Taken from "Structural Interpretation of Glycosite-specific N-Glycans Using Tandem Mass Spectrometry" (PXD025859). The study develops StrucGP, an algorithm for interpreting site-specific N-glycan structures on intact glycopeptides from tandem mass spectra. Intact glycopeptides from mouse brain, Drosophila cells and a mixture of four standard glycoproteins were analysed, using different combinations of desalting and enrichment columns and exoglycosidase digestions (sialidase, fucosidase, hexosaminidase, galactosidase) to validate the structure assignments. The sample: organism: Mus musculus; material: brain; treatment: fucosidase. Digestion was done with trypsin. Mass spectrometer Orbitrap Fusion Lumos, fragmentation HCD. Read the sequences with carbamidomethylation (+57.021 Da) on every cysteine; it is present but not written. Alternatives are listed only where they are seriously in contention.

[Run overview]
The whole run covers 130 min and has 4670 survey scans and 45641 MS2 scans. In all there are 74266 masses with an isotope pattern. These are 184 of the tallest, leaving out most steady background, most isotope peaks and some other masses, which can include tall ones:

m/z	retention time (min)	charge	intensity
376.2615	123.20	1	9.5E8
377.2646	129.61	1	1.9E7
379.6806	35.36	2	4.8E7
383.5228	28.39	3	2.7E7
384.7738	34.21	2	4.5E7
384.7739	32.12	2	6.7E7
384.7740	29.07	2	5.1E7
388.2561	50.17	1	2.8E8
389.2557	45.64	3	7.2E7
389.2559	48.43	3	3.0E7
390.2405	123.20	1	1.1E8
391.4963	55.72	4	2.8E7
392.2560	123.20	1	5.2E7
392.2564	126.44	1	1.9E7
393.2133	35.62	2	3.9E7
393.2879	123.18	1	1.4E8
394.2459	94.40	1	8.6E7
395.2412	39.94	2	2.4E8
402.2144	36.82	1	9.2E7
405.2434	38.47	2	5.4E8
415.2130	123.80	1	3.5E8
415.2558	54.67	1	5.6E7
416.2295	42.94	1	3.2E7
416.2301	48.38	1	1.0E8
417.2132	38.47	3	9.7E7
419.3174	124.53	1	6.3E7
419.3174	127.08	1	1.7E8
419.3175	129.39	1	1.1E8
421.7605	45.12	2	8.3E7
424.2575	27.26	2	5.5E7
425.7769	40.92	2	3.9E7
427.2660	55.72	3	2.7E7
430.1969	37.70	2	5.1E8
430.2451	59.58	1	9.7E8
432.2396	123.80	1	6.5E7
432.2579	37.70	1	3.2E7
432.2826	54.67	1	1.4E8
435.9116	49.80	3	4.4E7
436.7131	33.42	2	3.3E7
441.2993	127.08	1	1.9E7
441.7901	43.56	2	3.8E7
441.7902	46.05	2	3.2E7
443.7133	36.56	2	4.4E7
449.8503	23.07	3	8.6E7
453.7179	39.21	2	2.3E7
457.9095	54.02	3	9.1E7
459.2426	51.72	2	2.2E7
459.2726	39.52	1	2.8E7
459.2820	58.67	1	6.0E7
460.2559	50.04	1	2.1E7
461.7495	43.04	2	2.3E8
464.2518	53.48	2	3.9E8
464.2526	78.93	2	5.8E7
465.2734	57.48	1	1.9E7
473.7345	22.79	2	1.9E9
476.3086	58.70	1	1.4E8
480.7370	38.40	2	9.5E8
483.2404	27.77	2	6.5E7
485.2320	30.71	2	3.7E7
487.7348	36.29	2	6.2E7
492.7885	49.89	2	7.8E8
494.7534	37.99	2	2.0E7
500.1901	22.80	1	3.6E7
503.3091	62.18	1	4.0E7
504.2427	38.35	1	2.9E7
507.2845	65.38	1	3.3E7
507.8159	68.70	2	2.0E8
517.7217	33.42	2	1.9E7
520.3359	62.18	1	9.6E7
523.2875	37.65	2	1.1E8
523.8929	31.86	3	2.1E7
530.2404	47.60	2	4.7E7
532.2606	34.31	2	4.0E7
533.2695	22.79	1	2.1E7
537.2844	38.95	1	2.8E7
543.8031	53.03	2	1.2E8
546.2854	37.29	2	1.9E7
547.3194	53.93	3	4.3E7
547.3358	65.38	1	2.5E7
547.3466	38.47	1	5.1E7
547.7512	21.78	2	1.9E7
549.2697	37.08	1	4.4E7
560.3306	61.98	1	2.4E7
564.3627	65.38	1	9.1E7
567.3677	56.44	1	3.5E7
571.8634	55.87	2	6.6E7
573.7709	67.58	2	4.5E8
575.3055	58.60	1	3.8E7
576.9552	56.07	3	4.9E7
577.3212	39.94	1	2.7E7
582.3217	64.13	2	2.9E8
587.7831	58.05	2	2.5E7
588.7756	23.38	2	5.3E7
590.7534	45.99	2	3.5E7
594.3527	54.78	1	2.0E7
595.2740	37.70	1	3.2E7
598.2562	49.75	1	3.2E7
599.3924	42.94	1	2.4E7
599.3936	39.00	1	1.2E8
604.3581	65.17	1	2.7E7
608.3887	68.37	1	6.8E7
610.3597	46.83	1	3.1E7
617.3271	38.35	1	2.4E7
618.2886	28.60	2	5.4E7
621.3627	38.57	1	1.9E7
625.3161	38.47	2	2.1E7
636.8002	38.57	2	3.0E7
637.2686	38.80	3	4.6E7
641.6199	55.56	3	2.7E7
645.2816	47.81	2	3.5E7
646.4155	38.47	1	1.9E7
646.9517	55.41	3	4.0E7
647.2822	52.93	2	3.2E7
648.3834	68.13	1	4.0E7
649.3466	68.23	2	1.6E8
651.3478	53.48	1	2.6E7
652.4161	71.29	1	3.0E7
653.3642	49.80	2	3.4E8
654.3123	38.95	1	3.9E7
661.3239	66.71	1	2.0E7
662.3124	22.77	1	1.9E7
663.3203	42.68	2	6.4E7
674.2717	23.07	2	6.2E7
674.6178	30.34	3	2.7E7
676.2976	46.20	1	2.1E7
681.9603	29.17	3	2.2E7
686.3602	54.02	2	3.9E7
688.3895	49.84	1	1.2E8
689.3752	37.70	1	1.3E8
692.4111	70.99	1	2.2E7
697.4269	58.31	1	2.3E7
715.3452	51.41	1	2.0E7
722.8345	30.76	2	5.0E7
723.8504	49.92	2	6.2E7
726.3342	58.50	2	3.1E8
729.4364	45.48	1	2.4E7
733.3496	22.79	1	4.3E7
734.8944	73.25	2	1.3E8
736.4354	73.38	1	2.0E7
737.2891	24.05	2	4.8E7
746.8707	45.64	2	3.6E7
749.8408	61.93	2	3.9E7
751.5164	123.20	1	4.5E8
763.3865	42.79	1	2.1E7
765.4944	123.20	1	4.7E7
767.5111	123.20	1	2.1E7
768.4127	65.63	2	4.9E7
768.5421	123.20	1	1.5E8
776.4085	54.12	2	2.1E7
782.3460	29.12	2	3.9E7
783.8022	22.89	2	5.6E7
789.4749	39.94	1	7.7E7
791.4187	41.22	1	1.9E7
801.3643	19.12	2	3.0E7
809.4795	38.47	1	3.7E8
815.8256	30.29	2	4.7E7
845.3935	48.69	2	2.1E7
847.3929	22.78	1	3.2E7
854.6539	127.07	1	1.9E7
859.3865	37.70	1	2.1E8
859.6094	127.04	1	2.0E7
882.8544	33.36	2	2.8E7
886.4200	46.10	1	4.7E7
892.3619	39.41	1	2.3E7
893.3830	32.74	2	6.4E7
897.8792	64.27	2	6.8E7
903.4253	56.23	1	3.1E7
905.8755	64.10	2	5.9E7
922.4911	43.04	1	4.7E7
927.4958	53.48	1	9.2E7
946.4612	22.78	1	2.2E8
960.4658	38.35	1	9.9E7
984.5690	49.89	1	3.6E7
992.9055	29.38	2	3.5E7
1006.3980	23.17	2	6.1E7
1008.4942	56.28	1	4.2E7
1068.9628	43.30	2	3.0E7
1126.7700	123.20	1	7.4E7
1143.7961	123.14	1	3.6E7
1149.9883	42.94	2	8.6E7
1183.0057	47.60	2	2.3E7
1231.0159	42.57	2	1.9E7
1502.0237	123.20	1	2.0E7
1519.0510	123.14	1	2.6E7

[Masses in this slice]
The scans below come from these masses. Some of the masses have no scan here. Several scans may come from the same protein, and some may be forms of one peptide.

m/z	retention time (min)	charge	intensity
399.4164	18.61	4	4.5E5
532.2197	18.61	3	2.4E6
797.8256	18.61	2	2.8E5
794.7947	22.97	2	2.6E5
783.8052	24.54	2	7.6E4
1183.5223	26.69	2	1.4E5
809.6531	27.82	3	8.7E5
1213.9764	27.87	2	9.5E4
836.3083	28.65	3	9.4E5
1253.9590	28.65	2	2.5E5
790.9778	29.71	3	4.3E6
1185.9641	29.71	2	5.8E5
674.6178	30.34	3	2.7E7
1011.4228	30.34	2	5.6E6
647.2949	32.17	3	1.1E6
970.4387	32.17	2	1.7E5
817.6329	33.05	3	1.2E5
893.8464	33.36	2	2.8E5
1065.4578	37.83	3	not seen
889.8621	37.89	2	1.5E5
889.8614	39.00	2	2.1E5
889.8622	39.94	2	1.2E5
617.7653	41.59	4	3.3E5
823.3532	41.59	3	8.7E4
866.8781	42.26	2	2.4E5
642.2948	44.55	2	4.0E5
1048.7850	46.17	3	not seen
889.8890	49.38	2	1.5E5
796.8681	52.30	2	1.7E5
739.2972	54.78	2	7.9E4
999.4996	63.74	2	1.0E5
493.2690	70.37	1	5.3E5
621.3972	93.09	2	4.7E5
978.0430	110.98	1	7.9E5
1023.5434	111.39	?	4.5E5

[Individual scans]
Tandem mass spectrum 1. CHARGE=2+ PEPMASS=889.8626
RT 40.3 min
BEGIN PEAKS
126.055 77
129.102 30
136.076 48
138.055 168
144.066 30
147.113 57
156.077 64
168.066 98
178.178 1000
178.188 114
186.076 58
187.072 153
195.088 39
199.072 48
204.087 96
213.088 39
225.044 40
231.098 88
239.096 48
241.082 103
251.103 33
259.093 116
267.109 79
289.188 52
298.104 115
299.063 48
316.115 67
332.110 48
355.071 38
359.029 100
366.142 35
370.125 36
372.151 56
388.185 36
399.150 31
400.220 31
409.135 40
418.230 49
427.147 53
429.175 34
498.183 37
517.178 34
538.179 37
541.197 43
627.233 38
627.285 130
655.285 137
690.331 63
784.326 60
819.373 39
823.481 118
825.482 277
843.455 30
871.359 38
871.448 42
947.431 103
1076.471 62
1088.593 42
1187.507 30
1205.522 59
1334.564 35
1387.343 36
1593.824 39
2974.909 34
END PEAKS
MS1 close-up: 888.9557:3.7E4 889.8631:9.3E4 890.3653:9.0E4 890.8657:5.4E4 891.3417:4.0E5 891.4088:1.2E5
Assigned peaks:
  147.113 y1 +K
  289.188 y3 +AA
  418.230 y4 +E
  690.331 y6 +EE[+14.0157]
  819.373 y7 +E
  947.431 y9 +GA
  1076.471 y10 +E
  1205.522 y11 +E
  1334.564 y12 +E
  259.093 b2 +EE
  316.115 b3 +G
  129.102 y1-H2O
  400.220 y4-H2O
  1187.507 y11-H2O
  241.082 b2-H2O
  298.104 b3-H2O
  427.147 b4-H2O
  231.098 a2
  517.178 int(EEEE)
Call: EEGEEEEGAEEE[+14.0157]EAAK (45%); or EEGEEEEGAEE[+14.0157]EEAAK (45%)
The peaks do not settle the modification site.
Source protein: Neurofilament light polypeptide (Nefl, P08551)

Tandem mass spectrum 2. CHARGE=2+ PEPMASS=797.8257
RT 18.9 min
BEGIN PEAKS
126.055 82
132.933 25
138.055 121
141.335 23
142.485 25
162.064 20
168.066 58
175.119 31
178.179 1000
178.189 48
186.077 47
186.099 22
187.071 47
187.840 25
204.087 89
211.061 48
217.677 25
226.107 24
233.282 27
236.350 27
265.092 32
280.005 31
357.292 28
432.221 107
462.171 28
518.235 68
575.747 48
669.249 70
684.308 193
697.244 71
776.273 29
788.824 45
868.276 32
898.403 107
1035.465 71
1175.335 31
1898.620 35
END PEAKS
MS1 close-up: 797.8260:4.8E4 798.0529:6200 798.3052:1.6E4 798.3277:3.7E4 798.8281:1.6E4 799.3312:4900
Assigned peaks:
  175.119 y1 +R
  432.221 y3 +QE
  684.308 y5 +HD
  898.403 y7 +VD
  1035.465 y8 +H
  518.235 y8++
  575.747 y9++ +D
  187.071 b2 +GE
  697.244 b6
  669.249 a6
  788.824 precursor-H2O++
Call: GEEEDHVDHDQER (99%)
Source protein: AP-3 complex subunit delta-1 (Ap3d1, O54774)

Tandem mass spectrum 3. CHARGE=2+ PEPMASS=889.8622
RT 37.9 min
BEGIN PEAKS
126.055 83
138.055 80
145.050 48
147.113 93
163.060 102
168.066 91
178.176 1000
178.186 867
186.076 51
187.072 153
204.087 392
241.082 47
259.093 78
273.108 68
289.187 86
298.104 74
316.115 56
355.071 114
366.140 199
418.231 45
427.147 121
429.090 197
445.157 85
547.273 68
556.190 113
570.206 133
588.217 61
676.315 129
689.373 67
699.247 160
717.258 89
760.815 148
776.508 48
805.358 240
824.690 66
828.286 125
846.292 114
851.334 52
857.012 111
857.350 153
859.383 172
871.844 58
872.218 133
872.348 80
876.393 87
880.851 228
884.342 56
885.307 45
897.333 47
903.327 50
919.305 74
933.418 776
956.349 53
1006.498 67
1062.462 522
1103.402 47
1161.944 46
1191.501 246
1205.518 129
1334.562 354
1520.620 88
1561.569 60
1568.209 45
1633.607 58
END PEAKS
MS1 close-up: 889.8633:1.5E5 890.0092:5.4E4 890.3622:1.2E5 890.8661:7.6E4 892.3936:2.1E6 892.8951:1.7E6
Assigned peaks:
  147.113 y1 +K
  289.187 y3 +AA
  418.231 y4 +E
  547.273 y5 +E
  676.315 y6 +E
  805.358 y7 +E
  876.393 y8 +A
  933.418 y9 +G
  1062.462 y10 +E
  1191.501 y11 +E
  1334.562 y12 +E[+14.0157]
  1520.620 y14 +GE
  760.815 y14++
  259.093 b2 +EE
  316.115 b3 +G
  445.157 b4 +E
  588.217 b5 +E[+14.0157]
  717.258 b6 +E
  903.327 b8 +EG
  1103.402 b10 +AE
  1561.569 b14
  241.082 b2-H2O
  298.104 b3-H2O
  427.147 b4-H2O
  570.206 b5-H2O
  699.247 b6-H2O
  828.286 b7-H2O
  885.307 b8-H2O
  956.349 b9-H2O
  880.851 precursor-H2O++
  187.072 int(EG)
  273.108 int(EE[+14.0157])
Call: EEGEE[+14.0157]EEGAEEEEAAK (85%); or EEGEEE[+14.0157]EGAEEEEAAK (5%)
The peaks do not settle the modification site.
Source protein: Neurofilament light polypeptide (Nefl, P08551)

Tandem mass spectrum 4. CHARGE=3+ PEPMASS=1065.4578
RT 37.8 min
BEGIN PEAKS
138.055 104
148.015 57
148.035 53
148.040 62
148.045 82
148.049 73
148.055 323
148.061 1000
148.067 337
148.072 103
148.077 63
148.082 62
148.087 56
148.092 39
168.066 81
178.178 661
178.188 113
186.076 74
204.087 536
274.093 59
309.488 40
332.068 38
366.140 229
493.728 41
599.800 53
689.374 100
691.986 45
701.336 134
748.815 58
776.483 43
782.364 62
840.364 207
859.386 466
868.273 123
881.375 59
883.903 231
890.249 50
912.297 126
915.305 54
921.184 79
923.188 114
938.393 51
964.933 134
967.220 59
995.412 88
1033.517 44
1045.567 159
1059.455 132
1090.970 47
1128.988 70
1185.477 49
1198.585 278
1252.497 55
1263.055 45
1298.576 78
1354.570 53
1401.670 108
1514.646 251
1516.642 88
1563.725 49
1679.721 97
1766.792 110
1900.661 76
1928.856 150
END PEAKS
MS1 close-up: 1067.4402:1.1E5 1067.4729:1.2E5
Assigned peaks: no assignments
Call: unidentified

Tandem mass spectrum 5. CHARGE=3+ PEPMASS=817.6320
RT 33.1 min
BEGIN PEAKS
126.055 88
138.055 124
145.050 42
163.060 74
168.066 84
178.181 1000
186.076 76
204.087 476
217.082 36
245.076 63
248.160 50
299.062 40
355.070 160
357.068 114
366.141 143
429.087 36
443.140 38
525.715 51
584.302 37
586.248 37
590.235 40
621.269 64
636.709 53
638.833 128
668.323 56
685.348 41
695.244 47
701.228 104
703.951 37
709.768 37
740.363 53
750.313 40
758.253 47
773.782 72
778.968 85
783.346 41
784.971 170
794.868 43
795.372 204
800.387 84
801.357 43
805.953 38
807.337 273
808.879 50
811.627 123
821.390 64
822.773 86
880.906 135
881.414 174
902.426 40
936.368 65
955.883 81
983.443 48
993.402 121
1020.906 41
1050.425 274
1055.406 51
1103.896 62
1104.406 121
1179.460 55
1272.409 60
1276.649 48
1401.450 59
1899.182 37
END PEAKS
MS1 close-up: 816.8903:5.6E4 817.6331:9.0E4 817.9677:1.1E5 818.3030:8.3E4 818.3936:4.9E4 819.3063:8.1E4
Assigned peaks:
  248.160 y2 +TK
  621.269 y5 +EED
  750.313 y6 +E
  807.337 y7 +G
  936.368 y8 +E
  993.402 y9 +G
  1050.425 y10 +G
  525.715 y10++
  1179.460 y11 +E
  590.235 y11++
  955.883 y17++
  1103.896 y19++ +S[+79.9663]E
  245.076 b2 +DE
  443.140 b7++
  1272.409 b10 +EEE
  636.709 b10++
  1401.450 b11 +E
  701.228 b11++
  758.253 b13++ +GG
  822.773 b14++ +E
  773.782 b14-H3PO4++
  217.082 a2
  784.971 precursor-H3PO4+++
  811.627 precursor-H2O+++
  1104.406 y19++ M+1
Call: DES[+79.9663]EDTKEEEEGGEGEEEDTK (90%); or DESEDT[+79.9663]KEEEEGGEGEEEDTK (5%)
The peaks do not settle the modification site.
Source protein: Neurofilament light polypeptide (Nefl, P08551)

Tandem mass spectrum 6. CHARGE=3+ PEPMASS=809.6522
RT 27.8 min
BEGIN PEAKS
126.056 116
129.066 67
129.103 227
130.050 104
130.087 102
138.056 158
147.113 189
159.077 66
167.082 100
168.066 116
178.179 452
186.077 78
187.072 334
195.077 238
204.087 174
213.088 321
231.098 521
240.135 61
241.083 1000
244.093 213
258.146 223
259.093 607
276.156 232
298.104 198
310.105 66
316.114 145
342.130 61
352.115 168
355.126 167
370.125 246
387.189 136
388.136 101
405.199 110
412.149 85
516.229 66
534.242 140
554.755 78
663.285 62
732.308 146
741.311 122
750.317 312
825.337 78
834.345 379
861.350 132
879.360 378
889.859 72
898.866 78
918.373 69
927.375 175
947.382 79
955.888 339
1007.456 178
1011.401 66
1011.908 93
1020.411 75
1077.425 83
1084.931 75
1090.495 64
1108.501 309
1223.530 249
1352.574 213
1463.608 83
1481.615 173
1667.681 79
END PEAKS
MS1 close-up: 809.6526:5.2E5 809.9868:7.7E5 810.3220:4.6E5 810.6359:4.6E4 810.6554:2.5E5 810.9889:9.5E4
Assigned peaks:
  147.113 y1 +K
  276.156 y2 +E
  405.199 y3 +E
  534.242 y4 +E
  663.285 y5 +E
  750.317 y6 +S
  879.360 y7 +E
  1007.456 y8 +K
  1108.501 y9 +T
  554.755 y9++
  1223.530 y10 +D
  1352.574 y11 +E
  1481.615 y12 +E
  741.311 y12++
  1667.681 y14 +GE
  834.345 y14++
  898.866 y15++ +E
  927.375 y16++ +G
  955.888 y17++ +G
  1020.411 y18++ +E
  1084.931 y19++ +E
  259.093 b2 +EE
  388.136 b3 +E
  129.103 y1-H2O
  130.087 y1-NH3
  258.146 y2-H2O
  387.189 y3-H2O
  516.229 y4-H2O
  732.308 y6-H2O
  861.350 y7-H2O
  1090.495 y9-H2O
  1463.608 y12-H2O
  825.337 y14-H2O++
  889.859 y15-H2O++
  918.373 y16-H2O++
  947.382 y17-NH3++
  1011.401 y18-H2O++
  241.083 b2-H2O
  370.125 b3-H2O
  231.098 a2
  159.077 int(EG-CO)
  187.072 int(EG)
  244.093 int(EGG)
  298.104 int(EEG-H2O)
  316.114 int(EEG)
  1011.908 y18-H2O++ M+1
Call: EEEEGGEGEEEDTKESEEEEK (99%)
Source protein: Neurofilament light polypeptide (Nefl, P08551)

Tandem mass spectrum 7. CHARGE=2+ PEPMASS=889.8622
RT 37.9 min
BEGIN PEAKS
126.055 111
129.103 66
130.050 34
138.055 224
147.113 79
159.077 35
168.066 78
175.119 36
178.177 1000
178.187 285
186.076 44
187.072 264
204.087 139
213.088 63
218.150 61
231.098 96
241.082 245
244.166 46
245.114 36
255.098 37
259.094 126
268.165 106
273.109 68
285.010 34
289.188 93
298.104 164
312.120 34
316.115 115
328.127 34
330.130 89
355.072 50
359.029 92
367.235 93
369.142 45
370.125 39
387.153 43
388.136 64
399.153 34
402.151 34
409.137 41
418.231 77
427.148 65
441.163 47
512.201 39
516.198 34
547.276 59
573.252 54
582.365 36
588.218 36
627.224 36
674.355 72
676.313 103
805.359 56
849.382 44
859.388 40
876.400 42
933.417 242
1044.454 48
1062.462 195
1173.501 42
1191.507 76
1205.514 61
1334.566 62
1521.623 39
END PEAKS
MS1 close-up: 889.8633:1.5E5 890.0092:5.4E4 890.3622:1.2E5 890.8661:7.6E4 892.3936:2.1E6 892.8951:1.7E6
The same precursor as scan 3 and at about the same time. Recurring here: that scan's y5, y6, y7, y8, y9, y10, y11 and y12.
Assigned peaks:
  147.113 y1 +K
  218.150 y2 +A
  289.188 y3 +A
  418.231 y4 +E
  547.276 y5 +E
  676.313 y6 +E
  805.359 y7 +E
  876.400 y8 +A
  933.417 y9 +G
  1062.462 y10 +E
  1191.507 y11 +E
  1334.566 y12 +E[+14.0157]
  259.094 b2 +EE
  316.115 b3 +G
  588.218 b5 +EE[+14.0157]
  129.103 y1-H2O
  1044.454 y10-H2O
  1173.501 y11-H2O
  241.082 b2-H2O
  298.104 b3-H2O
  427.148 b4-H2O
  231.098 a2
  312.120 int(GEE[+14.0157]-H2O)
  330.130 int(GEE[+14.0157])
  370.125 int(EEE-H2O)
  387.153 int(EEGA)
  388.136 int(EEE)
  402.151 int(EE[+14.0157]E)
Call: EEGEE[+14.0157]EEGAEEEEAAK (85%); or anything else (15%)
Source protein: Neurofilament light polypeptide (Nefl, P08551)

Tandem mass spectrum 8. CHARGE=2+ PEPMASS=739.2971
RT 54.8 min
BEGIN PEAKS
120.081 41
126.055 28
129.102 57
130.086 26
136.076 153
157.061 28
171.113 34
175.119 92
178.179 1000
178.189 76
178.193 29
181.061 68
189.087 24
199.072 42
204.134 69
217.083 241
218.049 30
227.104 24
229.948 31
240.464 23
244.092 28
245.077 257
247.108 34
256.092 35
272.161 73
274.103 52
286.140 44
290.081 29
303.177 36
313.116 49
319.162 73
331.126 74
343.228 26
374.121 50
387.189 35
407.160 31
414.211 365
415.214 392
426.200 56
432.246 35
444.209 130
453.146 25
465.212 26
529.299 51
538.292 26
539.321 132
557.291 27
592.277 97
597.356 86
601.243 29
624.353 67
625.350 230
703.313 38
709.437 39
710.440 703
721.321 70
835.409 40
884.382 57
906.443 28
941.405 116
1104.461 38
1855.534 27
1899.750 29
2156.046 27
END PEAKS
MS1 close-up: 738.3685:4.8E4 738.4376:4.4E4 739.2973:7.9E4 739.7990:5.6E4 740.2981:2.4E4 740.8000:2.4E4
Assigned peaks:
  204.134 y2 +GK
  319.162 y3 +D
  432.246 y4 +L
  592.277 y5 +C
  721.321 y6 +E
  884.382 y7 +Y
  941.405 y8 +G
  1104.461 y9 +Y
  245.077 b2 +DE
  374.121 b3 +E
  129.102 y1-H2O
  130.086 y1-NH3
  703.313 y6-H2O
  217.083 a2
  286.140 int(LDG)
  453.146 int(YEC)
  136.076 imm Y
Call: DEEYGYECLDGK (99%)
Source protein: Gamma-aminobutyric acid receptor subunit gamma-2 (Gabrg2, P22723)

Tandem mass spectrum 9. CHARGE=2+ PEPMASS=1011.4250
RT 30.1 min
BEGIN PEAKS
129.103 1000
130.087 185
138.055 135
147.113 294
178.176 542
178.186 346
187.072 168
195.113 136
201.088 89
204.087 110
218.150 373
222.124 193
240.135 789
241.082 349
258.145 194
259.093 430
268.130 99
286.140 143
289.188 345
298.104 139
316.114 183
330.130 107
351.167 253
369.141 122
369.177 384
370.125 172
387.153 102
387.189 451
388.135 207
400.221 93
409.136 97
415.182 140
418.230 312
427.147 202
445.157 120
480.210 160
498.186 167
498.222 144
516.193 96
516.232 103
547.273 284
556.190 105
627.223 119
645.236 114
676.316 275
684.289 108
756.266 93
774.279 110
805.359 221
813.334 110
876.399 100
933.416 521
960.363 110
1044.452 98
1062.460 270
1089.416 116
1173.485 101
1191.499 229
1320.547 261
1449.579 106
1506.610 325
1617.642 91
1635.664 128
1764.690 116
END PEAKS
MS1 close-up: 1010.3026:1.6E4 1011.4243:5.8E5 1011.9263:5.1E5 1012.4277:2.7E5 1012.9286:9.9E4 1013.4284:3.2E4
Relative to scan 3, the neutral mass is about 243.13 Da heavier. The peaks in common include scan 3's y4, y5, y6, y7, y8, y9, y10 and y11.
Assigned peaks:
  147.113 y1 +K
  218.150 y2 +A
  289.188 y3 +A
  418.230 y4 +E
  547.273 y5 +E
  676.316 y6 +E
  805.359 y7 +E
  876.399 y8 +A
  933.416 y9 +G
  1062.460 y10 +E
  1191.499 y11 +E
  1320.547 y12 +E
  1449.579 y13 +E
  1506.610 y14 +G
  1635.664 y15 +E
  1764.690 y16 +E
  258.145 b2 +EK
  387.189 b3 +E
  516.232 b4 +E
  1089.416 b9
  129.103 y1-H2O
  130.087 y1-NH3
  400.221 y4-H2O
  1044.452 y10-H2O
  1173.485 y11-H2O
  1617.642 y15-H2O
  240.135 b2-H2O
  369.177 b3-H2O
  498.222 b4-H2O
  684.289 b6-H2O
  813.334 b7-H2O
  187.072 int(EG)
  201.088 int(AE)
  241.082 int(EE-H2O)
  259.093 int(EE)
  298.104 int(EEG-H2O)
  316.114 int(EEG)
  330.130 int(AEE)
  370.125 int(EEE-H2O)
  387.153 int(EEGA)
  388.135 int(EEE)
  445.157 int(EEGE)
Call: EKEEGEEEEGAEEEEAAK (99%)
Source protein: Neurofilament light polypeptide (Nefl, P08551)

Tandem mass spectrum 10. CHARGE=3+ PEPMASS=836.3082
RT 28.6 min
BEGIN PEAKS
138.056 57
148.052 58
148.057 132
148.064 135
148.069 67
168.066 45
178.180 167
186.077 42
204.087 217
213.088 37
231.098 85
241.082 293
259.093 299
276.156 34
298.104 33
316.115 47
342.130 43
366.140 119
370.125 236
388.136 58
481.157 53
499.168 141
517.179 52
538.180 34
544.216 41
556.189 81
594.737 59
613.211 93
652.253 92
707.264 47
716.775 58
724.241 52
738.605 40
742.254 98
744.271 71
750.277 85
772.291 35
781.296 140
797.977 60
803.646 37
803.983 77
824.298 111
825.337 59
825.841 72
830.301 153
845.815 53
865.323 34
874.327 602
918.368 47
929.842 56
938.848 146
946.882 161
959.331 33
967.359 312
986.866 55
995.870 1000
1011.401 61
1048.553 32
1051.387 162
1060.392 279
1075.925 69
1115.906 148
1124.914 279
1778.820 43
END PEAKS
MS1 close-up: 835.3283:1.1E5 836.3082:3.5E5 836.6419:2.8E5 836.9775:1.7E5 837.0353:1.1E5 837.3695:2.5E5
Relative to scan 6, the neutral mass is about 79.97 Da heavier. Shared peaks include scan 6's b2, b3 and y2. Moved by the same mass, divided by the ion's charge: that scan's y7 to 959.331, y9++ to 594.737, y12++ to 781.296, y14++ to 874.327, y15++ to 938.848.
Assigned peaks:
  276.156 y2 +EK
  959.331 y7
  544.216 y8++ +K
  594.737 y9++ +T
  652.253 y10++ +D
  716.775 y11++ +E
  781.296 y12++ +E
  845.815 y13++ +E
  874.327 y14++ +G
  938.848 y15++ +E
  967.359 y16++ +G
  995.870 y17++ +G
  1060.392 y18++ +E
  707.264 y18+++
  1124.914 y19++ +E
  750.277 y19+++
  259.093 b2 +EE
  388.136 b3 +E
  517.179 b4 +E
  772.291 y12-H2O++
  825.337 y14-H3PO4++
  865.323 y14-H2O++
  929.842 y15-H2O++
  918.368 y16-H3PO4++
  946.882 y17-H3PO4++
  986.866 y17-H2O++
  1011.401 y18-H3PO4++
  1051.387 y18-H2O++
  1075.925 y19-H3PO4++
  1115.906 y19-H2O++
  241.082 b2-H2O
  370.125 b3-H2O
  499.168 b4-H2O
  556.189 b5-H2O
  613.211 b6-H2O
  742.254 b7-H2O
  231.098 a2
  803.646 precursor-H3PO4+++
  830.301 precursor-H2O+++
  298.104 int(EEG-H2O)
  316.115 int(EEG)
  803.983 precursor-H3PO4+++ M+1
  825.841 y14-H3PO4++ M+1
Call: EEEEGGEGEEEDTKES[+79.9663]EEEEK (90%)
Source protein: Neurofilament light polypeptide (Nefl, P08551)

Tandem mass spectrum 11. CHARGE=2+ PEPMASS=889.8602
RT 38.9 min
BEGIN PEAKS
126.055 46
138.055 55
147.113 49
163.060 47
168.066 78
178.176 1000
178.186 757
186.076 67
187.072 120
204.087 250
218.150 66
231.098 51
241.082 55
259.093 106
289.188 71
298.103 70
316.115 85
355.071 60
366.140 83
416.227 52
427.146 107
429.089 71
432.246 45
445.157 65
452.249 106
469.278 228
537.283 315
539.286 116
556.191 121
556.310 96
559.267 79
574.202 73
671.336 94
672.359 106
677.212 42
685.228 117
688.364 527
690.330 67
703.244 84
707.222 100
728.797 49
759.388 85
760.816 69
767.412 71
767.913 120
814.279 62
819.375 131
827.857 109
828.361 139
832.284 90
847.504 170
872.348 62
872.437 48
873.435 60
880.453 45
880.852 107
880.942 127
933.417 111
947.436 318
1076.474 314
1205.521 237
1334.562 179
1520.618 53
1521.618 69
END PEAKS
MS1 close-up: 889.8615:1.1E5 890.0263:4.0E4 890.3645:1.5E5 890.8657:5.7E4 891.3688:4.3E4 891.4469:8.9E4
Same precursor as scan 3. A modification may sit on another residue here, which would move the fragments between the two sites. Shared peaks include scan 3's b2, b3, b4, y1, y3, y12, y14 and y14++.
Assigned peaks:
  147.113 y1 +K
  218.150 y2 +A
  289.188 y3 +A
  432.246 y4 +E[+14.0157]
  690.330 y6 +EE
  819.375 y7 +E
  947.436 y9 +GA
  1076.474 y10 +E
  1205.521 y11 +E
  1334.562 y12 +E
  1520.618 y14 +GE
  760.816 y14++
  259.093 b2 +EE
  316.115 b3 +G
  445.157 b4 +E
  574.202 b5 +E
  703.244 b6 +E
  832.284 b7 +E
  241.082 b2-H2O
  298.103 b3-H2O
  427.146 b4-H2O
  556.191 b5-H2O
  685.228 b6-H2O
  814.279 b7-H2O
  231.098 a2
  880.852 precursor-H2O++
  1521.618 y14 M+1
Call: EEGEEEEGAEEEE[+14.0157]AAK (80%); or anything else (20%)
Source protein: Neurofilament light polypeptide (Nefl, P08551), if the peptide is right

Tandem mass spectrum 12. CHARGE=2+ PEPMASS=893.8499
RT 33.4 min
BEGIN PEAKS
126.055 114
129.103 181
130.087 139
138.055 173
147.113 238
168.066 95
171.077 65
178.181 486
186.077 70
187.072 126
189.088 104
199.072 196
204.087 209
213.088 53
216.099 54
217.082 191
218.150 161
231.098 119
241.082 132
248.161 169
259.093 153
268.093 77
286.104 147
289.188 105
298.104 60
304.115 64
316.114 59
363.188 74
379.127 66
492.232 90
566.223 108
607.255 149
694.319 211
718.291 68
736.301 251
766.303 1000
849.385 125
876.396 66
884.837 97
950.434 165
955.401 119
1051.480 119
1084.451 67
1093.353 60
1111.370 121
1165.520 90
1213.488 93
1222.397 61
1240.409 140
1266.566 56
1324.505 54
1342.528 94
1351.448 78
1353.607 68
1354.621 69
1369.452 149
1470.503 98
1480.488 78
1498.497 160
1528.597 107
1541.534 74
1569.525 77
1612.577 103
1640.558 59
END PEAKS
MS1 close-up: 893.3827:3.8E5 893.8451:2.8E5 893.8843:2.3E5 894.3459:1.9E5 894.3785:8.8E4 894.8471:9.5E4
Compared with scan 3, the neutral mass is about 7.98 Da heavier. The peaks in common include scan 3's b2, b3, y1, y3 and y8. Shifted by that mass: scan 3's b10 to 1111.370, b14 to 1569.525, y12 to 1342.528, y14 to 1528.597.
Assigned peaks:
  147.113 y1 +K
  218.150 y2 +A
  289.188 y3 +A
  876.396 y8
  1084.451 y10 +E[+21.9819]G
  1213.488 y11 +E
  607.255 y11++
  1342.528 y12 +E
  1528.597 y14 +GE
  259.093 b2 +EE
  316.114 b3 +G
  1111.370 b10
  1240.409 b11 +E
  1369.452 b12 +E
  1498.497 b13 +E
  1569.525 b14 +A
  1640.558 b15 +A
  129.103 y1-H2O
  130.087 y1-NH3
  1324.505 y12-H2O
  241.082 b2-H2O
  298.104 b3-H2O
  1093.353 b10-H2O
  1222.397 b11-H2O
  1351.448 b12-H2O
  1480.488 b13-H2O
  231.098 a2
  1470.503 a13
  1541.534 a14
  1612.577 a15
  884.837 precursor-H2O++
Call: EEGEEEEGAEEEEAAK with a sodium ion in place of a proton (+21.982 Da) (unlocalised) (90%)
Source protein: Neurofilament light polypeptide (Nefl, P08551)

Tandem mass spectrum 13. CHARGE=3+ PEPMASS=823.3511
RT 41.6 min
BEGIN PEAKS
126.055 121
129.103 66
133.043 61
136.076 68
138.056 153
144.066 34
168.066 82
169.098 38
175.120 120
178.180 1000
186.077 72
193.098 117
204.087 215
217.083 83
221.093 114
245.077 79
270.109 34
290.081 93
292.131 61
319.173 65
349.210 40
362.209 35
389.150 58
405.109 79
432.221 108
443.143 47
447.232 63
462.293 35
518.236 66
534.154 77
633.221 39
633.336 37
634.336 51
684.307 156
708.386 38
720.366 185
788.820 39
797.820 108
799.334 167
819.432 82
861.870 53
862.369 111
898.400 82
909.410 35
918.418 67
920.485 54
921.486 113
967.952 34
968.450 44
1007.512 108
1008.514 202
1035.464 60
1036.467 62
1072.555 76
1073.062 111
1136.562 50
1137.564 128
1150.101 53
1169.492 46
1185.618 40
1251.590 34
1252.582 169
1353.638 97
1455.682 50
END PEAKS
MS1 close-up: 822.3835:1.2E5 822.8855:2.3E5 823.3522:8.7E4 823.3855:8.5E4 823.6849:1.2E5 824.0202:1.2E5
Relative to scan 2, this peptide measures about 873.39 Da heavier. Shared peaks include that scan's y1, y3, y5, y7, y8 and y8++.
Assigned peaks:
  175.120 y1 +R
  432.221 y3 +QE
  684.307 y5 +HD
  799.334 y6 +D
  898.400 y7 +V
  1035.464 y8 +H
  518.236 y8++
  797.820 y13++
  861.870 y14++ +K
  918.418 y15++ +L
  967.952 y16++ +V
  245.077 b2 +DE
  405.109 b3 +C
  534.154 b4 +E
  633.221 b5 +V
  788.820 y13-H2O++
  909.410 y15-H2O++
  217.083 a2
  389.150 int(CEV)
  133.043 imm C(cam)
  968.450 y16++ M+1
  1036.467 y8 M+1
Call: DECEVLKGEEEDHVDHDQER (99%)
Source protein: AP-3 complex subunit delta-1 (Ap3d1, O54774)
Likely co-fragmented peptide: GYATDESTVSSVQGSR, 2+, precursor 822.38. Ions: b2 221.093, b3 292.131, y3 319.173, y4 447.232, y6 633.336, y7 720.366, y8 819.432, y9 920.485, y10 1007.512, y11 1136.562, y12 1251.590

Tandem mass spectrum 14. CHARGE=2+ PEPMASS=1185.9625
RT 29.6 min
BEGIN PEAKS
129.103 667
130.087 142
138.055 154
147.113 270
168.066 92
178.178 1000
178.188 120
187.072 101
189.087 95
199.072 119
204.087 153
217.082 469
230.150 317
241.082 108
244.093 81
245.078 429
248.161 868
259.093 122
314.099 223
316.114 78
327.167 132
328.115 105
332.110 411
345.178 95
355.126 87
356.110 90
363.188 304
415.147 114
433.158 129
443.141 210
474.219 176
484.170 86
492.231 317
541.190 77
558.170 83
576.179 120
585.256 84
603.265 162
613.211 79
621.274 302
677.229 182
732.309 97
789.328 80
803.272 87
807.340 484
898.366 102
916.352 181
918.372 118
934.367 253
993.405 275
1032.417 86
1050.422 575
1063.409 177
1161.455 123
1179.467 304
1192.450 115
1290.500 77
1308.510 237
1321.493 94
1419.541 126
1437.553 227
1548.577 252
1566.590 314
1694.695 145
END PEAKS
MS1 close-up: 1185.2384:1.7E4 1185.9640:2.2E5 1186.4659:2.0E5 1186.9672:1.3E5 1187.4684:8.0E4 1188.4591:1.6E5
Compared with scan 5, the neutral mass is about 79.96 Da lighter. The peaks in common include scan 5's b2, y2, y5, y7, y9, y10 and y11. Moved by the same mass: scan 5's b10 to 1192.450, b11 to 1321.493.
Assigned peaks:
  147.113 y1 +K
  248.161 y2 +T
  363.188 y3 +D
  492.231 y4 +E
  621.274 y5 +E
  807.340 y7 +GE
  993.405 y9 +GE
  1050.422 y10 +G
  1179.467 y11 +E
  1308.510 y12 +E
  1437.553 y13 +E
  1566.590 y14 +E
  1694.695 y15 +K
  898.366 y16++ +T
  245.078 b2 +DE
  332.110 b3 +S
  576.179 b5 +ED
  677.229 b6 +T
  934.367 b8 +KE
  1063.409 b9 +E
  1192.450 b10 +E
  1321.493 b11 +E
  129.103 y1-H2O
  130.087 y1-NH3
  230.150 y2-H2O
  345.178 y3-H2O
  474.219 y4-H2O
  603.265 y5-H2O
  732.309 y6-H2O
  789.328 y7-H2O
  918.372 y8-H2O
  1032.417 y10-H2O
  1161.455 y11-H2O
  1290.500 y12-H2O
  1419.541 y13-H2O
  1548.577 y14-H2O
  314.099 b3-H2O
  443.141 b4-H2O
  558.170 b5-H2O
  916.352 b8-H2O
  217.082 a2
  187.072 int(EG)
  241.082 int(EE-H2O)
  244.093 int(EGG)
  259.093 int(EE)
  316.114 int(EEG)
  433.158 int(SEDT)
Call: DESEDTKEEEEGGEGEEEDTK (99%)
Source protein: Neurofilament light polypeptide (Nefl, P08551)

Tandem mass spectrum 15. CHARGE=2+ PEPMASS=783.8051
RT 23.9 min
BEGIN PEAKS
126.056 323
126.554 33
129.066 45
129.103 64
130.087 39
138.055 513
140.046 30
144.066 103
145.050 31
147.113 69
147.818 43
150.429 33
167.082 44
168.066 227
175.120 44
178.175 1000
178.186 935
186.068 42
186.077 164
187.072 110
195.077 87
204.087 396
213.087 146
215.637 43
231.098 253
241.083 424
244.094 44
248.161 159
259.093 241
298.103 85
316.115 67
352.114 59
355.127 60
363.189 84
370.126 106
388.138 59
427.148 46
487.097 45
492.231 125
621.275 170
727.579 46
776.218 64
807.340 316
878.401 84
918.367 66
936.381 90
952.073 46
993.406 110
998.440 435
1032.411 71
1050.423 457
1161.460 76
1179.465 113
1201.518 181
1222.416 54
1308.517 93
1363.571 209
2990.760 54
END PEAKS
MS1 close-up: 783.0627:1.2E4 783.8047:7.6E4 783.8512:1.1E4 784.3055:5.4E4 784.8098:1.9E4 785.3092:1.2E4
Relative to scan 14, the neutral mass is about 804.31 Da lighter. Shared peaks include that scan's y3, y4, y5, y7, y9, y10, y11 and y12. Shifted by that mass: that scan's b9 to 259.093 (b2 here), b10 to 388.138 (b3 here).
Assigned peaks:
  147.113 y1 +K
  248.161 y2 +T
  363.189 y3 +D
  492.231 y4 +E
  621.275 y5 +E
  807.340 y7 +GE
  936.381 y8 +E
  993.406 y9 +G
  1050.423 y10 +G
  1179.465 y11 +E
  1308.517 y12 +E
  259.093 b2 +EE
  388.138 b3 +E
  129.103 y1-H2O
  130.087 y1-NH3
  918.367 y8-H2O
  1032.411 y10-H2O
  1161.460 y11-H2O
  241.083 b2-H2O
  370.126 b3-H2O
  231.098 a2
  244.094 int(EGG)
  298.103 int(EEG-H2O)
  316.115 int(EEG)
Call: EEEEGGEGEEEDTK (99%)
Source protein: Neurofilament light polypeptide (Nefl, P08551)

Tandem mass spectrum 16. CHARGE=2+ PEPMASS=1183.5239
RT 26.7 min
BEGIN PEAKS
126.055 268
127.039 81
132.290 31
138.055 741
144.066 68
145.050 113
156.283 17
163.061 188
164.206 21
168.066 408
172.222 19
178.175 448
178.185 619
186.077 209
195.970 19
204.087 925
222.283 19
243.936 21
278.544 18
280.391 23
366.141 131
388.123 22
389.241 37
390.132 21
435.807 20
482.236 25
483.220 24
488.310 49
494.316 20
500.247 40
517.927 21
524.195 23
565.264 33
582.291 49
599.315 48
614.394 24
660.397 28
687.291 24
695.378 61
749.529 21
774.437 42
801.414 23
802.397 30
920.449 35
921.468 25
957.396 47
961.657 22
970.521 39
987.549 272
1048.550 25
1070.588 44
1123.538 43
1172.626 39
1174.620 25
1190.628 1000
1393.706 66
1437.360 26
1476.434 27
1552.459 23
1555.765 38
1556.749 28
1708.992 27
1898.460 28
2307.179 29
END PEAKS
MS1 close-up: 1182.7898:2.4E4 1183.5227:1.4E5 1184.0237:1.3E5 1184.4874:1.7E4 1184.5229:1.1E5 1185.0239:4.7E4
Assigned peaks:
  389.241 y3 +IEK
  488.310 y4 +V
  660.397 y6 +TA
  774.437 y7 +N
  500.247 b5
  599.315 b6 +V
  482.236 b5-H2O
  483.220 b5-NH3
  582.291 b6-NH3
  695.378 b7-NH3
  138.055 oxonium HexNAc fragment
  144.066 oxonium HexNAc fragment
  168.066 oxonium HexNAc-2H2O
  186.077 oxonium HexNAc-H2O
  204.087 oxonium HexNAc
  366.141 oxonium HexHexNAc
  987.549 Y0
  1190.628 Y1
  1393.706 Y2
  1555.765 Y3
Call: VNNTAVIEK carrying about 1378 Da of N-glycan of unsettled composition (90%)
Source protein: Transmembrane protein 245 (Tmem245, B1AZA5)

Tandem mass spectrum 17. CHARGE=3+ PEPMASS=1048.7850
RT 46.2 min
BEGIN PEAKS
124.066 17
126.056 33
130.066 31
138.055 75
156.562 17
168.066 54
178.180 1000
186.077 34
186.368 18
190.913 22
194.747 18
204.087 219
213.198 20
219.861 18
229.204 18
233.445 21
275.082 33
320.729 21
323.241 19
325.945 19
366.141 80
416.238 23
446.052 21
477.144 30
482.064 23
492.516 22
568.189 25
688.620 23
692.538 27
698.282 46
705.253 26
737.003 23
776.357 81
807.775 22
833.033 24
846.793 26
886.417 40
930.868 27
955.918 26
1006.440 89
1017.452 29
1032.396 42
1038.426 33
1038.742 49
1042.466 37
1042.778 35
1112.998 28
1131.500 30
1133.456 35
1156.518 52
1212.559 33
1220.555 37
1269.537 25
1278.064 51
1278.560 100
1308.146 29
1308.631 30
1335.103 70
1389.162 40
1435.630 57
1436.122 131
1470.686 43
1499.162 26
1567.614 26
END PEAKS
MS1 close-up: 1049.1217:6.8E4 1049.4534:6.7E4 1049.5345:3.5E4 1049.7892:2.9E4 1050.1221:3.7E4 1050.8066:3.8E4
Assigned peaks:
  776.357 y14++
  955.918 y17++ +EET
  1006.440 y18++ +T
  1112.998 y20++ +NV
  1156.518 y21++ +S
  1220.555 y22++ +Q
  1278.064 y23++ +D
  1435.630 y26++ +SDL
  275.082 b2 +NC
  477.144 b4 +SD
  705.253 b6 +LD
  1133.456 b10
  1269.537 y23-NH3++
  1042.778 precursor-H2O+++
  1278.560 y23++ M+1
  1436.122 y26++ M+1
Call: NCSDLDQSNVTEETPEGEEHPVADTENK (90%)
Source protein: SERPINE1 mRNA-binding protein 1 (Serbp1, Q9CY58)

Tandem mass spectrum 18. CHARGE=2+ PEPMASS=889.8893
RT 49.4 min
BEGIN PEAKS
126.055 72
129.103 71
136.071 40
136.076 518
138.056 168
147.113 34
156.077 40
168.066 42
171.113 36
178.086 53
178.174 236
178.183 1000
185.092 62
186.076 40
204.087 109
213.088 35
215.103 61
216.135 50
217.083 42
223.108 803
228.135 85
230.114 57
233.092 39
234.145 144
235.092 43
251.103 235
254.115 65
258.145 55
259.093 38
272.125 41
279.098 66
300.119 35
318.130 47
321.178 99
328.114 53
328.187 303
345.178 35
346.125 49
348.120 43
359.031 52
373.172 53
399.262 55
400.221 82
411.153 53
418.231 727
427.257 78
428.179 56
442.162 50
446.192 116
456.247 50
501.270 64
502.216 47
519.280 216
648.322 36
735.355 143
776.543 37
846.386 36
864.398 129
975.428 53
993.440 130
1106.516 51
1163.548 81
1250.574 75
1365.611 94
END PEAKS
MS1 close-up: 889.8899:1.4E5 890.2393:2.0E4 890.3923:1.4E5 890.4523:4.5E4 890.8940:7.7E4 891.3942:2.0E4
Assigned peaks:
  147.113 y1 +K
  234.145 y2 +S
  321.178 y3 +S
  418.231 y4 +P
  519.280 y5 +T
  648.322 y6 +E
  735.355 y7 +S
  864.398 y8 +E
  993.440 y9 +E
  1106.516 y10 +L
  1163.548 y11 +G
  1250.574 y12 +S
  1365.611 y13 +D
  251.103 b2 +SY
  129.103 y1-H2O
  216.135 y2-H2O
  400.221 y4-H2O
  501.270 y5-H2O
  846.386 y8-H2O
  975.428 y9-H2O
  233.092 b2-H2O
  223.108 a2
  171.113 int(GL)
  185.092 int(PS)
  217.083 int(ES)
  254.115 int(PSS-H2O)
  258.145 int(SGL)
  259.093 int(EE)
  272.125 int(PSS)
  279.098 int(YD)
  300.119 int(SET-H2O)
  318.130 int(SET)
  328.114 int(EES-H2O)
  346.125 int(EES)
  373.172 int(DSGL)
  442.162 int(YYD)
  136.076 imm Y
Call: SYYDSGLEESETPSSK (99%)
Source protein: Protocadherin 1 (Pcdh1, F7BJK1)

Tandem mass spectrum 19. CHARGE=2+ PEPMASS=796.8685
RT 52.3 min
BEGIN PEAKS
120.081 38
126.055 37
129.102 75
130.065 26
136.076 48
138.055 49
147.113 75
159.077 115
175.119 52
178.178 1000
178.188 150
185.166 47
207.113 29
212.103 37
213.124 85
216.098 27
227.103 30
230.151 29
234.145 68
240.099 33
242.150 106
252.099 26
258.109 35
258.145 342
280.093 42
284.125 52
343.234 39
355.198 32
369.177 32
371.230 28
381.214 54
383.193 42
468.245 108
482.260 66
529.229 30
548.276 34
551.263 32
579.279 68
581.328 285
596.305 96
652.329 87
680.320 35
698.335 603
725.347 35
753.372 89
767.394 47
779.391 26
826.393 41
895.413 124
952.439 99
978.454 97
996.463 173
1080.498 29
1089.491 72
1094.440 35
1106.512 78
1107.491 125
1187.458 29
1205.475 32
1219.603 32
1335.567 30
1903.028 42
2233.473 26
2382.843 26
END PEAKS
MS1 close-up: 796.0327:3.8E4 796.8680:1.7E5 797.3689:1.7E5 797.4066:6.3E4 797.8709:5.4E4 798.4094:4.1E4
Assigned peaks:
  147.113 y1 +K
  234.145 y2 +S
  381.214 y3 +F
  468.245 y4 +S
  596.305 y5 +Q
  725.347 y6 +E
  826.393 y7 +T
  1094.440 y9 +TS[+79.9663]
  159.077 b2 +TG
  258.145 b3 +V
  371.230 b4 +I
  129.102 y1-H2O
  579.279 y5-NH3
  895.413 y8-H3PO4
  996.463 y9-H3PO4
  1205.475 y10-NH3
  482.260 b5-NH3
  230.151 a3
  343.234 a4
  120.081 imm F
Call: TGVIQTS[+79.9663]TEQSFSK (90%); or TGVIQT[+79.9663]STEQSFSK (10%)
The peaks do not settle the modification site.
Source protein: Microtubule-associated protein 2 (Map2, P20357)

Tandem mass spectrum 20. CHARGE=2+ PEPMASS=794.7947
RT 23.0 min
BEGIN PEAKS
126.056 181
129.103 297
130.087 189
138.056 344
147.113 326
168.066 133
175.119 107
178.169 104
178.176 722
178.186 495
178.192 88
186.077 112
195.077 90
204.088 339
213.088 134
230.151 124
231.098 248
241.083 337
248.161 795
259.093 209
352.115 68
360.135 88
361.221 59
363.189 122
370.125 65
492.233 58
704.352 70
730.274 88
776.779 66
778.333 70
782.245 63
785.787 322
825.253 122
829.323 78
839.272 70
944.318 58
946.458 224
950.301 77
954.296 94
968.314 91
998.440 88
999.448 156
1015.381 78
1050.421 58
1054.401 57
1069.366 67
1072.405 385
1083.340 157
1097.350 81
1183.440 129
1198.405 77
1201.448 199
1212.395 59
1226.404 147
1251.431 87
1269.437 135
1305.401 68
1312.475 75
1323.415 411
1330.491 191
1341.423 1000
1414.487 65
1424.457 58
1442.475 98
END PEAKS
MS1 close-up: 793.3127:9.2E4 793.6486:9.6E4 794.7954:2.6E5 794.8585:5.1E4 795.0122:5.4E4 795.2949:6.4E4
Against scan 15, this peptide measures about 21.98 Da heavier. Shared peaks include scan 15's b2, y1, y2, y3 and y4. Moved by the same mass: that scan's y9 to 1015.381, y10 to 1072.405, y11 to 1201.448, y12 to 1330.491.
Assigned peaks:
  147.113 y1 +K
  248.161 y2 +T
  363.189 y3 +D
  492.233 y4 +E
  1015.381 y9
  1072.405 y10 +G
  1201.448 y11 +E
  1330.491 y12 +E
  730.274 y13++ +E
  259.093 b2 +EE
  782.245 b7
  839.272 b8 +G
  968.314 b9 +E
  1097.350 b10 +E
  1226.404 b11 +E
  1341.423 b12 +D
  1442.475 b13 +T
  129.103 y1-H2O
  130.087 y1-NH3
  230.151 y2-H2O
  1054.401 y10-H2O
  1183.440 y11-H2O
  1312.475 y12-H2O
  241.083 b2-H2O
  370.125 b3-H2O
  950.301 b9-H2O
  1323.415 b12-H2O
  1424.457 b13-H2O
  231.098 a2
  360.135 a3
  1069.366 a10
  1198.405 a11
  1414.487 a13
  785.787 precursor-H2O++
Call: EEEEGGEGEEEDTK, carrying a sodium ion in place of a proton (+21.982 Da) at an undetermined site (90%)
Source protein: Neurofilament light polypeptide (Nefl, P08551)

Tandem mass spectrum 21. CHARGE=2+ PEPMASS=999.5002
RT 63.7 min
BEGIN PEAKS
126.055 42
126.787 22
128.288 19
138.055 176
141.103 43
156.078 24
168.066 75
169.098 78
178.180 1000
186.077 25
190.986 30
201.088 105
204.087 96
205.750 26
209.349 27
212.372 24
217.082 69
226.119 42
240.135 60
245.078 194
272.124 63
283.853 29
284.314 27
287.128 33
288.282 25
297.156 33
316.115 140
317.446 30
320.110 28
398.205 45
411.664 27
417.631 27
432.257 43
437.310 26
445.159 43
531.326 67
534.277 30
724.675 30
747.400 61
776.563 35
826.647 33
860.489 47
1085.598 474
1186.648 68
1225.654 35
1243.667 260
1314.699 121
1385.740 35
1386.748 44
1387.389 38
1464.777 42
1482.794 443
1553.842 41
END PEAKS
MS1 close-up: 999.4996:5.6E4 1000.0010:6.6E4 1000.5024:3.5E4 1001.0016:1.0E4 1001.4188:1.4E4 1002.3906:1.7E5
Assigned peaks:
  432.257 y4
  531.326 y5 +V
  747.400 y7 +SE
  860.489 y8 +L
  1085.598 y10 +PQ
  1186.648 y11 +T
  1243.667 y12 +G
  1314.699 y13 +A
  1385.740 y14 +A
  1482.794 y15 +P
  1553.842 y16 +A
  245.078 b2 +DE
  316.115 b3 +A
  445.159 b4 +E
  1225.654 y12-H2O
  1464.777 y15-H2O
  217.082 a2
  141.103 int(AP-CO)
  169.098 int(AP)
  201.088 int(EA)
  226.119 int(PQ)
  240.135 int(APA)
  272.124 int(AEA)
  297.156 int(PAAG)
  398.205 int(PAAGT)
  1386.748 y14 M+1
Call: DEAEAPAAGTPQLSEVSLGR (99%)
Source protein: Membrane-associated phosphatidylinositol transfer protein 3 (Pitpnm3, Q3UHE1)

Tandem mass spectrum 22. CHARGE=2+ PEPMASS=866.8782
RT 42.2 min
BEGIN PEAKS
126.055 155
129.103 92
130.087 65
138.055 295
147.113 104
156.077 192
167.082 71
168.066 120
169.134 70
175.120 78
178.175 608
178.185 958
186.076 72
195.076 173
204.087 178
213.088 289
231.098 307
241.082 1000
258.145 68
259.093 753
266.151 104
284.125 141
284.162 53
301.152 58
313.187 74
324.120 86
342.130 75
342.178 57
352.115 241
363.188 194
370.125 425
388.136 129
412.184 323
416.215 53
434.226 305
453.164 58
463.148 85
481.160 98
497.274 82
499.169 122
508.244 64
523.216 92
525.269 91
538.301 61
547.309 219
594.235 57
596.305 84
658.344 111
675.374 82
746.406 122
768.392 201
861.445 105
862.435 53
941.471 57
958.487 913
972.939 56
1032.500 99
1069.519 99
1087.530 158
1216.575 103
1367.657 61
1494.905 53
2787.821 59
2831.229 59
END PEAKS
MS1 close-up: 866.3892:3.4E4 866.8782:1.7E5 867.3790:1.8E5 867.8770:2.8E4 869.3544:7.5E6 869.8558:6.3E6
Assigned peaks:
  147.113 y1 +K
  363.188 y3 +SE
  434.226 y4 +A
  547.309 y5 +L
  675.374 y6 +Q
  746.406 y7 +A
  958.487 y9 +PD
  1087.530 y10 +E
  1216.575 y11 +E
  259.093 b2 +EE
  388.136 b3 +E
  129.103 y1-H2O
  130.087 y1-NH3
  258.145 y2-H2O
  416.215 y4-H2O
  658.344 y6-NH3
  1069.519 y10-H2O
  241.082 b2-H2O
  370.125 b3-H2O
  499.169 b4-H2O
  231.098 a2
  213.088 int(PD)
  284.125 int(PDA)
  313.187 int(AQL)
  324.120 int(EPD-H2O)
  342.130 int(EPD)
  412.184 int(PDAQ)
  525.269 int(PDAQL)
  596.305 int(PDAQLA)
Call: EEEEEEPDAQLASEK (99%)
Source protein: Sorting nexin-25 (Snx25, Q3ZT31)

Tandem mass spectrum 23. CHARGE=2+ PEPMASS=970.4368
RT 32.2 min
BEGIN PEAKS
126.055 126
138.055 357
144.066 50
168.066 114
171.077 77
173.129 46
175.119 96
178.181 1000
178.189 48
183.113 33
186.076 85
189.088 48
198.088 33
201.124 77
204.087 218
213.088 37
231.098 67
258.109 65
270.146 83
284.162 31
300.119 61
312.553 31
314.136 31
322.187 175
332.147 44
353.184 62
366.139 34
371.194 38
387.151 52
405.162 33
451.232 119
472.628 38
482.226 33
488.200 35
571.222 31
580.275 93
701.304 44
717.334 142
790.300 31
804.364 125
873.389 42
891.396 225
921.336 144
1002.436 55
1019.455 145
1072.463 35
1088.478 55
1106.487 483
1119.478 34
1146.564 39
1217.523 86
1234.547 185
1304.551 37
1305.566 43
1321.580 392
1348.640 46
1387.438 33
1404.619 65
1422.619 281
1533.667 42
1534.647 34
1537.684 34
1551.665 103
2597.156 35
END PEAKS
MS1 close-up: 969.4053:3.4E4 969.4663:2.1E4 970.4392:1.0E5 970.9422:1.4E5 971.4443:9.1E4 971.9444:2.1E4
Assigned peaks:
  175.119 y1 +R
  322.187 y2 +F
  451.232 y3 +E
  580.275 y4 +E
  717.334 y5 +H
  804.364 y6 +S
  891.396 y7 +S
  1019.455 y8 +Q
  1106.487 y9 +S
  1234.547 y10 +Q
  1321.580 y11 +S
  1422.619 y12 +T
  1551.665 y13 +E
  201.124 b2 +LS
  873.389 y7-H2O
  1002.436 y8-NH3
  1088.478 y9-H2O
  1217.523 y10-NH3
  1304.551 y11-NH3
  1404.619 y12-H2O
  1533.667 y13-H2O
  1534.647 y13-NH3
  183.113 b2-H2O
  270.146 b3-H2O
  371.194 b4-H2O
  1119.478 b11-NH3
  173.129 a2
  171.077 int(ST-H2O)
  189.088 int(ST)
  213.088 int(TE-H2O)
  231.098 int(TE)
  314.136 int(TET-H2O)
  332.147 int(TET)
  405.162 int(SSTE)
  1305.566 y11-NH3 M+1
Call: LSSTETSQSQSSHEEFR (99%)
Source protein: Connector enhancer of kinase suppressor of ras 2 (Cnksr2, Q80YA9)

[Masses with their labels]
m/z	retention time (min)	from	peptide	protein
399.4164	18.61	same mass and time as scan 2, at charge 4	GEEEDHVDHDQER	Ap3d1
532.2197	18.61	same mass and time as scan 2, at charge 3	GEEEDHVDHDQER	Ap3d1
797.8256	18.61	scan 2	GEEEDHVDHDQER	Ap3d1
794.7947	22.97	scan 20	EEEEGGEGEEEDTK with a sodium ion in place of a proton (+21.982 Da) (unlocalised)	Nefl
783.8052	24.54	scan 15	EEEEGGEGEEEDTK	Nefl
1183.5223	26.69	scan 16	VNNTAVIEK plus an N-glycan near 1378 Da; its composition is open	Tmem245
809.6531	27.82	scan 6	EEEEGGEGEEEDTKESEEEEK	Nefl
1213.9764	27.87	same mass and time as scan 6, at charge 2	EEEEGGEGEEEDTKESEEEEK	Nefl
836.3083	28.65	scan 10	EEEEGGEGEEEDTKES[+79.9663]EEEEK	Nefl
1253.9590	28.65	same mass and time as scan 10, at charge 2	EEEEGGEGEEEDTKES[+79.9663]EEEEK	Nefl
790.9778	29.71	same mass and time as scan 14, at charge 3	DESEDTKEEEEGGEGEEEDTK	Nefl
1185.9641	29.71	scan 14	DESEDTKEEEEGGEGEEEDTK	Nefl
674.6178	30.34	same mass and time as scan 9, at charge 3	EKEEGEEEEGAEEEEAAK	Nefl
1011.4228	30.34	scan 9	EKEEGEEEEGAEEEEAAK	Nefl
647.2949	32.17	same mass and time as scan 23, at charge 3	LSSTETSQSQSSHEEFR	Cnksr2
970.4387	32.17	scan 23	LSSTETSQSQSSHEEFR	Cnksr2
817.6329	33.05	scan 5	DES[+79.9663]EDTKEEEEGGEGEEEDTK (site uncertain)	Nefl
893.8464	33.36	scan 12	EEGEEEEGAEEEEAAK with a sodium ion in place of a proton (+21.982 Da); the site is not settled	Nefl
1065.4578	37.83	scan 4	not assigned	-
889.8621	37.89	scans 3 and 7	EEGEE[+14.0157]EEGAEEEEAAK	Nefl
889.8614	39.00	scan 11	EEGEEEEGAEEEE[+14.0157]AAK (uncertain)	Nefl, if the peptide is right
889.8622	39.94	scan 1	EEGEEEEGAEEE[+14.0157]EAAK (site uncertain)	Nefl
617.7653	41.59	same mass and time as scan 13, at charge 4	DECEVLKGEEEDHVDHDQER	Ap3d1
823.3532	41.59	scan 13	DECEVLKGEEEDHVDHDQER	Ap3d1
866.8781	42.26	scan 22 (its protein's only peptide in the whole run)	EEEEEEPDAQLASEK	Snx25 (rests on one peptide)
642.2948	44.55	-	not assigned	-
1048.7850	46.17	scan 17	NCSDLDQSNVTEETPEGEEHPVADTENK	Serbp1
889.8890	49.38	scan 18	SYYDSGLEESETPSSK	Pcdh1
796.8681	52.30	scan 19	TGVIQTS[+79.9663]TEQSFSK (site uncertain)	Map2
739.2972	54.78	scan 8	DEEYGYECLDGK	Gabrg2
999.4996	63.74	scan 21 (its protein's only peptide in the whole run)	DEAEAPAAGTPQLSEVSLGR	Pitpnm3 (rests on one peptide)
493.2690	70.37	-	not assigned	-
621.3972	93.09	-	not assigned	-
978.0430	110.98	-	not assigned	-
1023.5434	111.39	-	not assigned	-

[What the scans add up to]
- Scans 1, 3, 5, 6, 7, 9, 10, 12, 14, 15 and 20: 5 peptides of Neurofilament light polypeptide (Nefl, P08551). These scans cover residues 483-528 of its 543 residues. Scan 11 may belong here too.
- Scans 2 and 13: 2 peptides of AP-3 complex subunit delta-1 (Ap3d1, O54774). These scans cover residues 896-915 of its 1199 residues.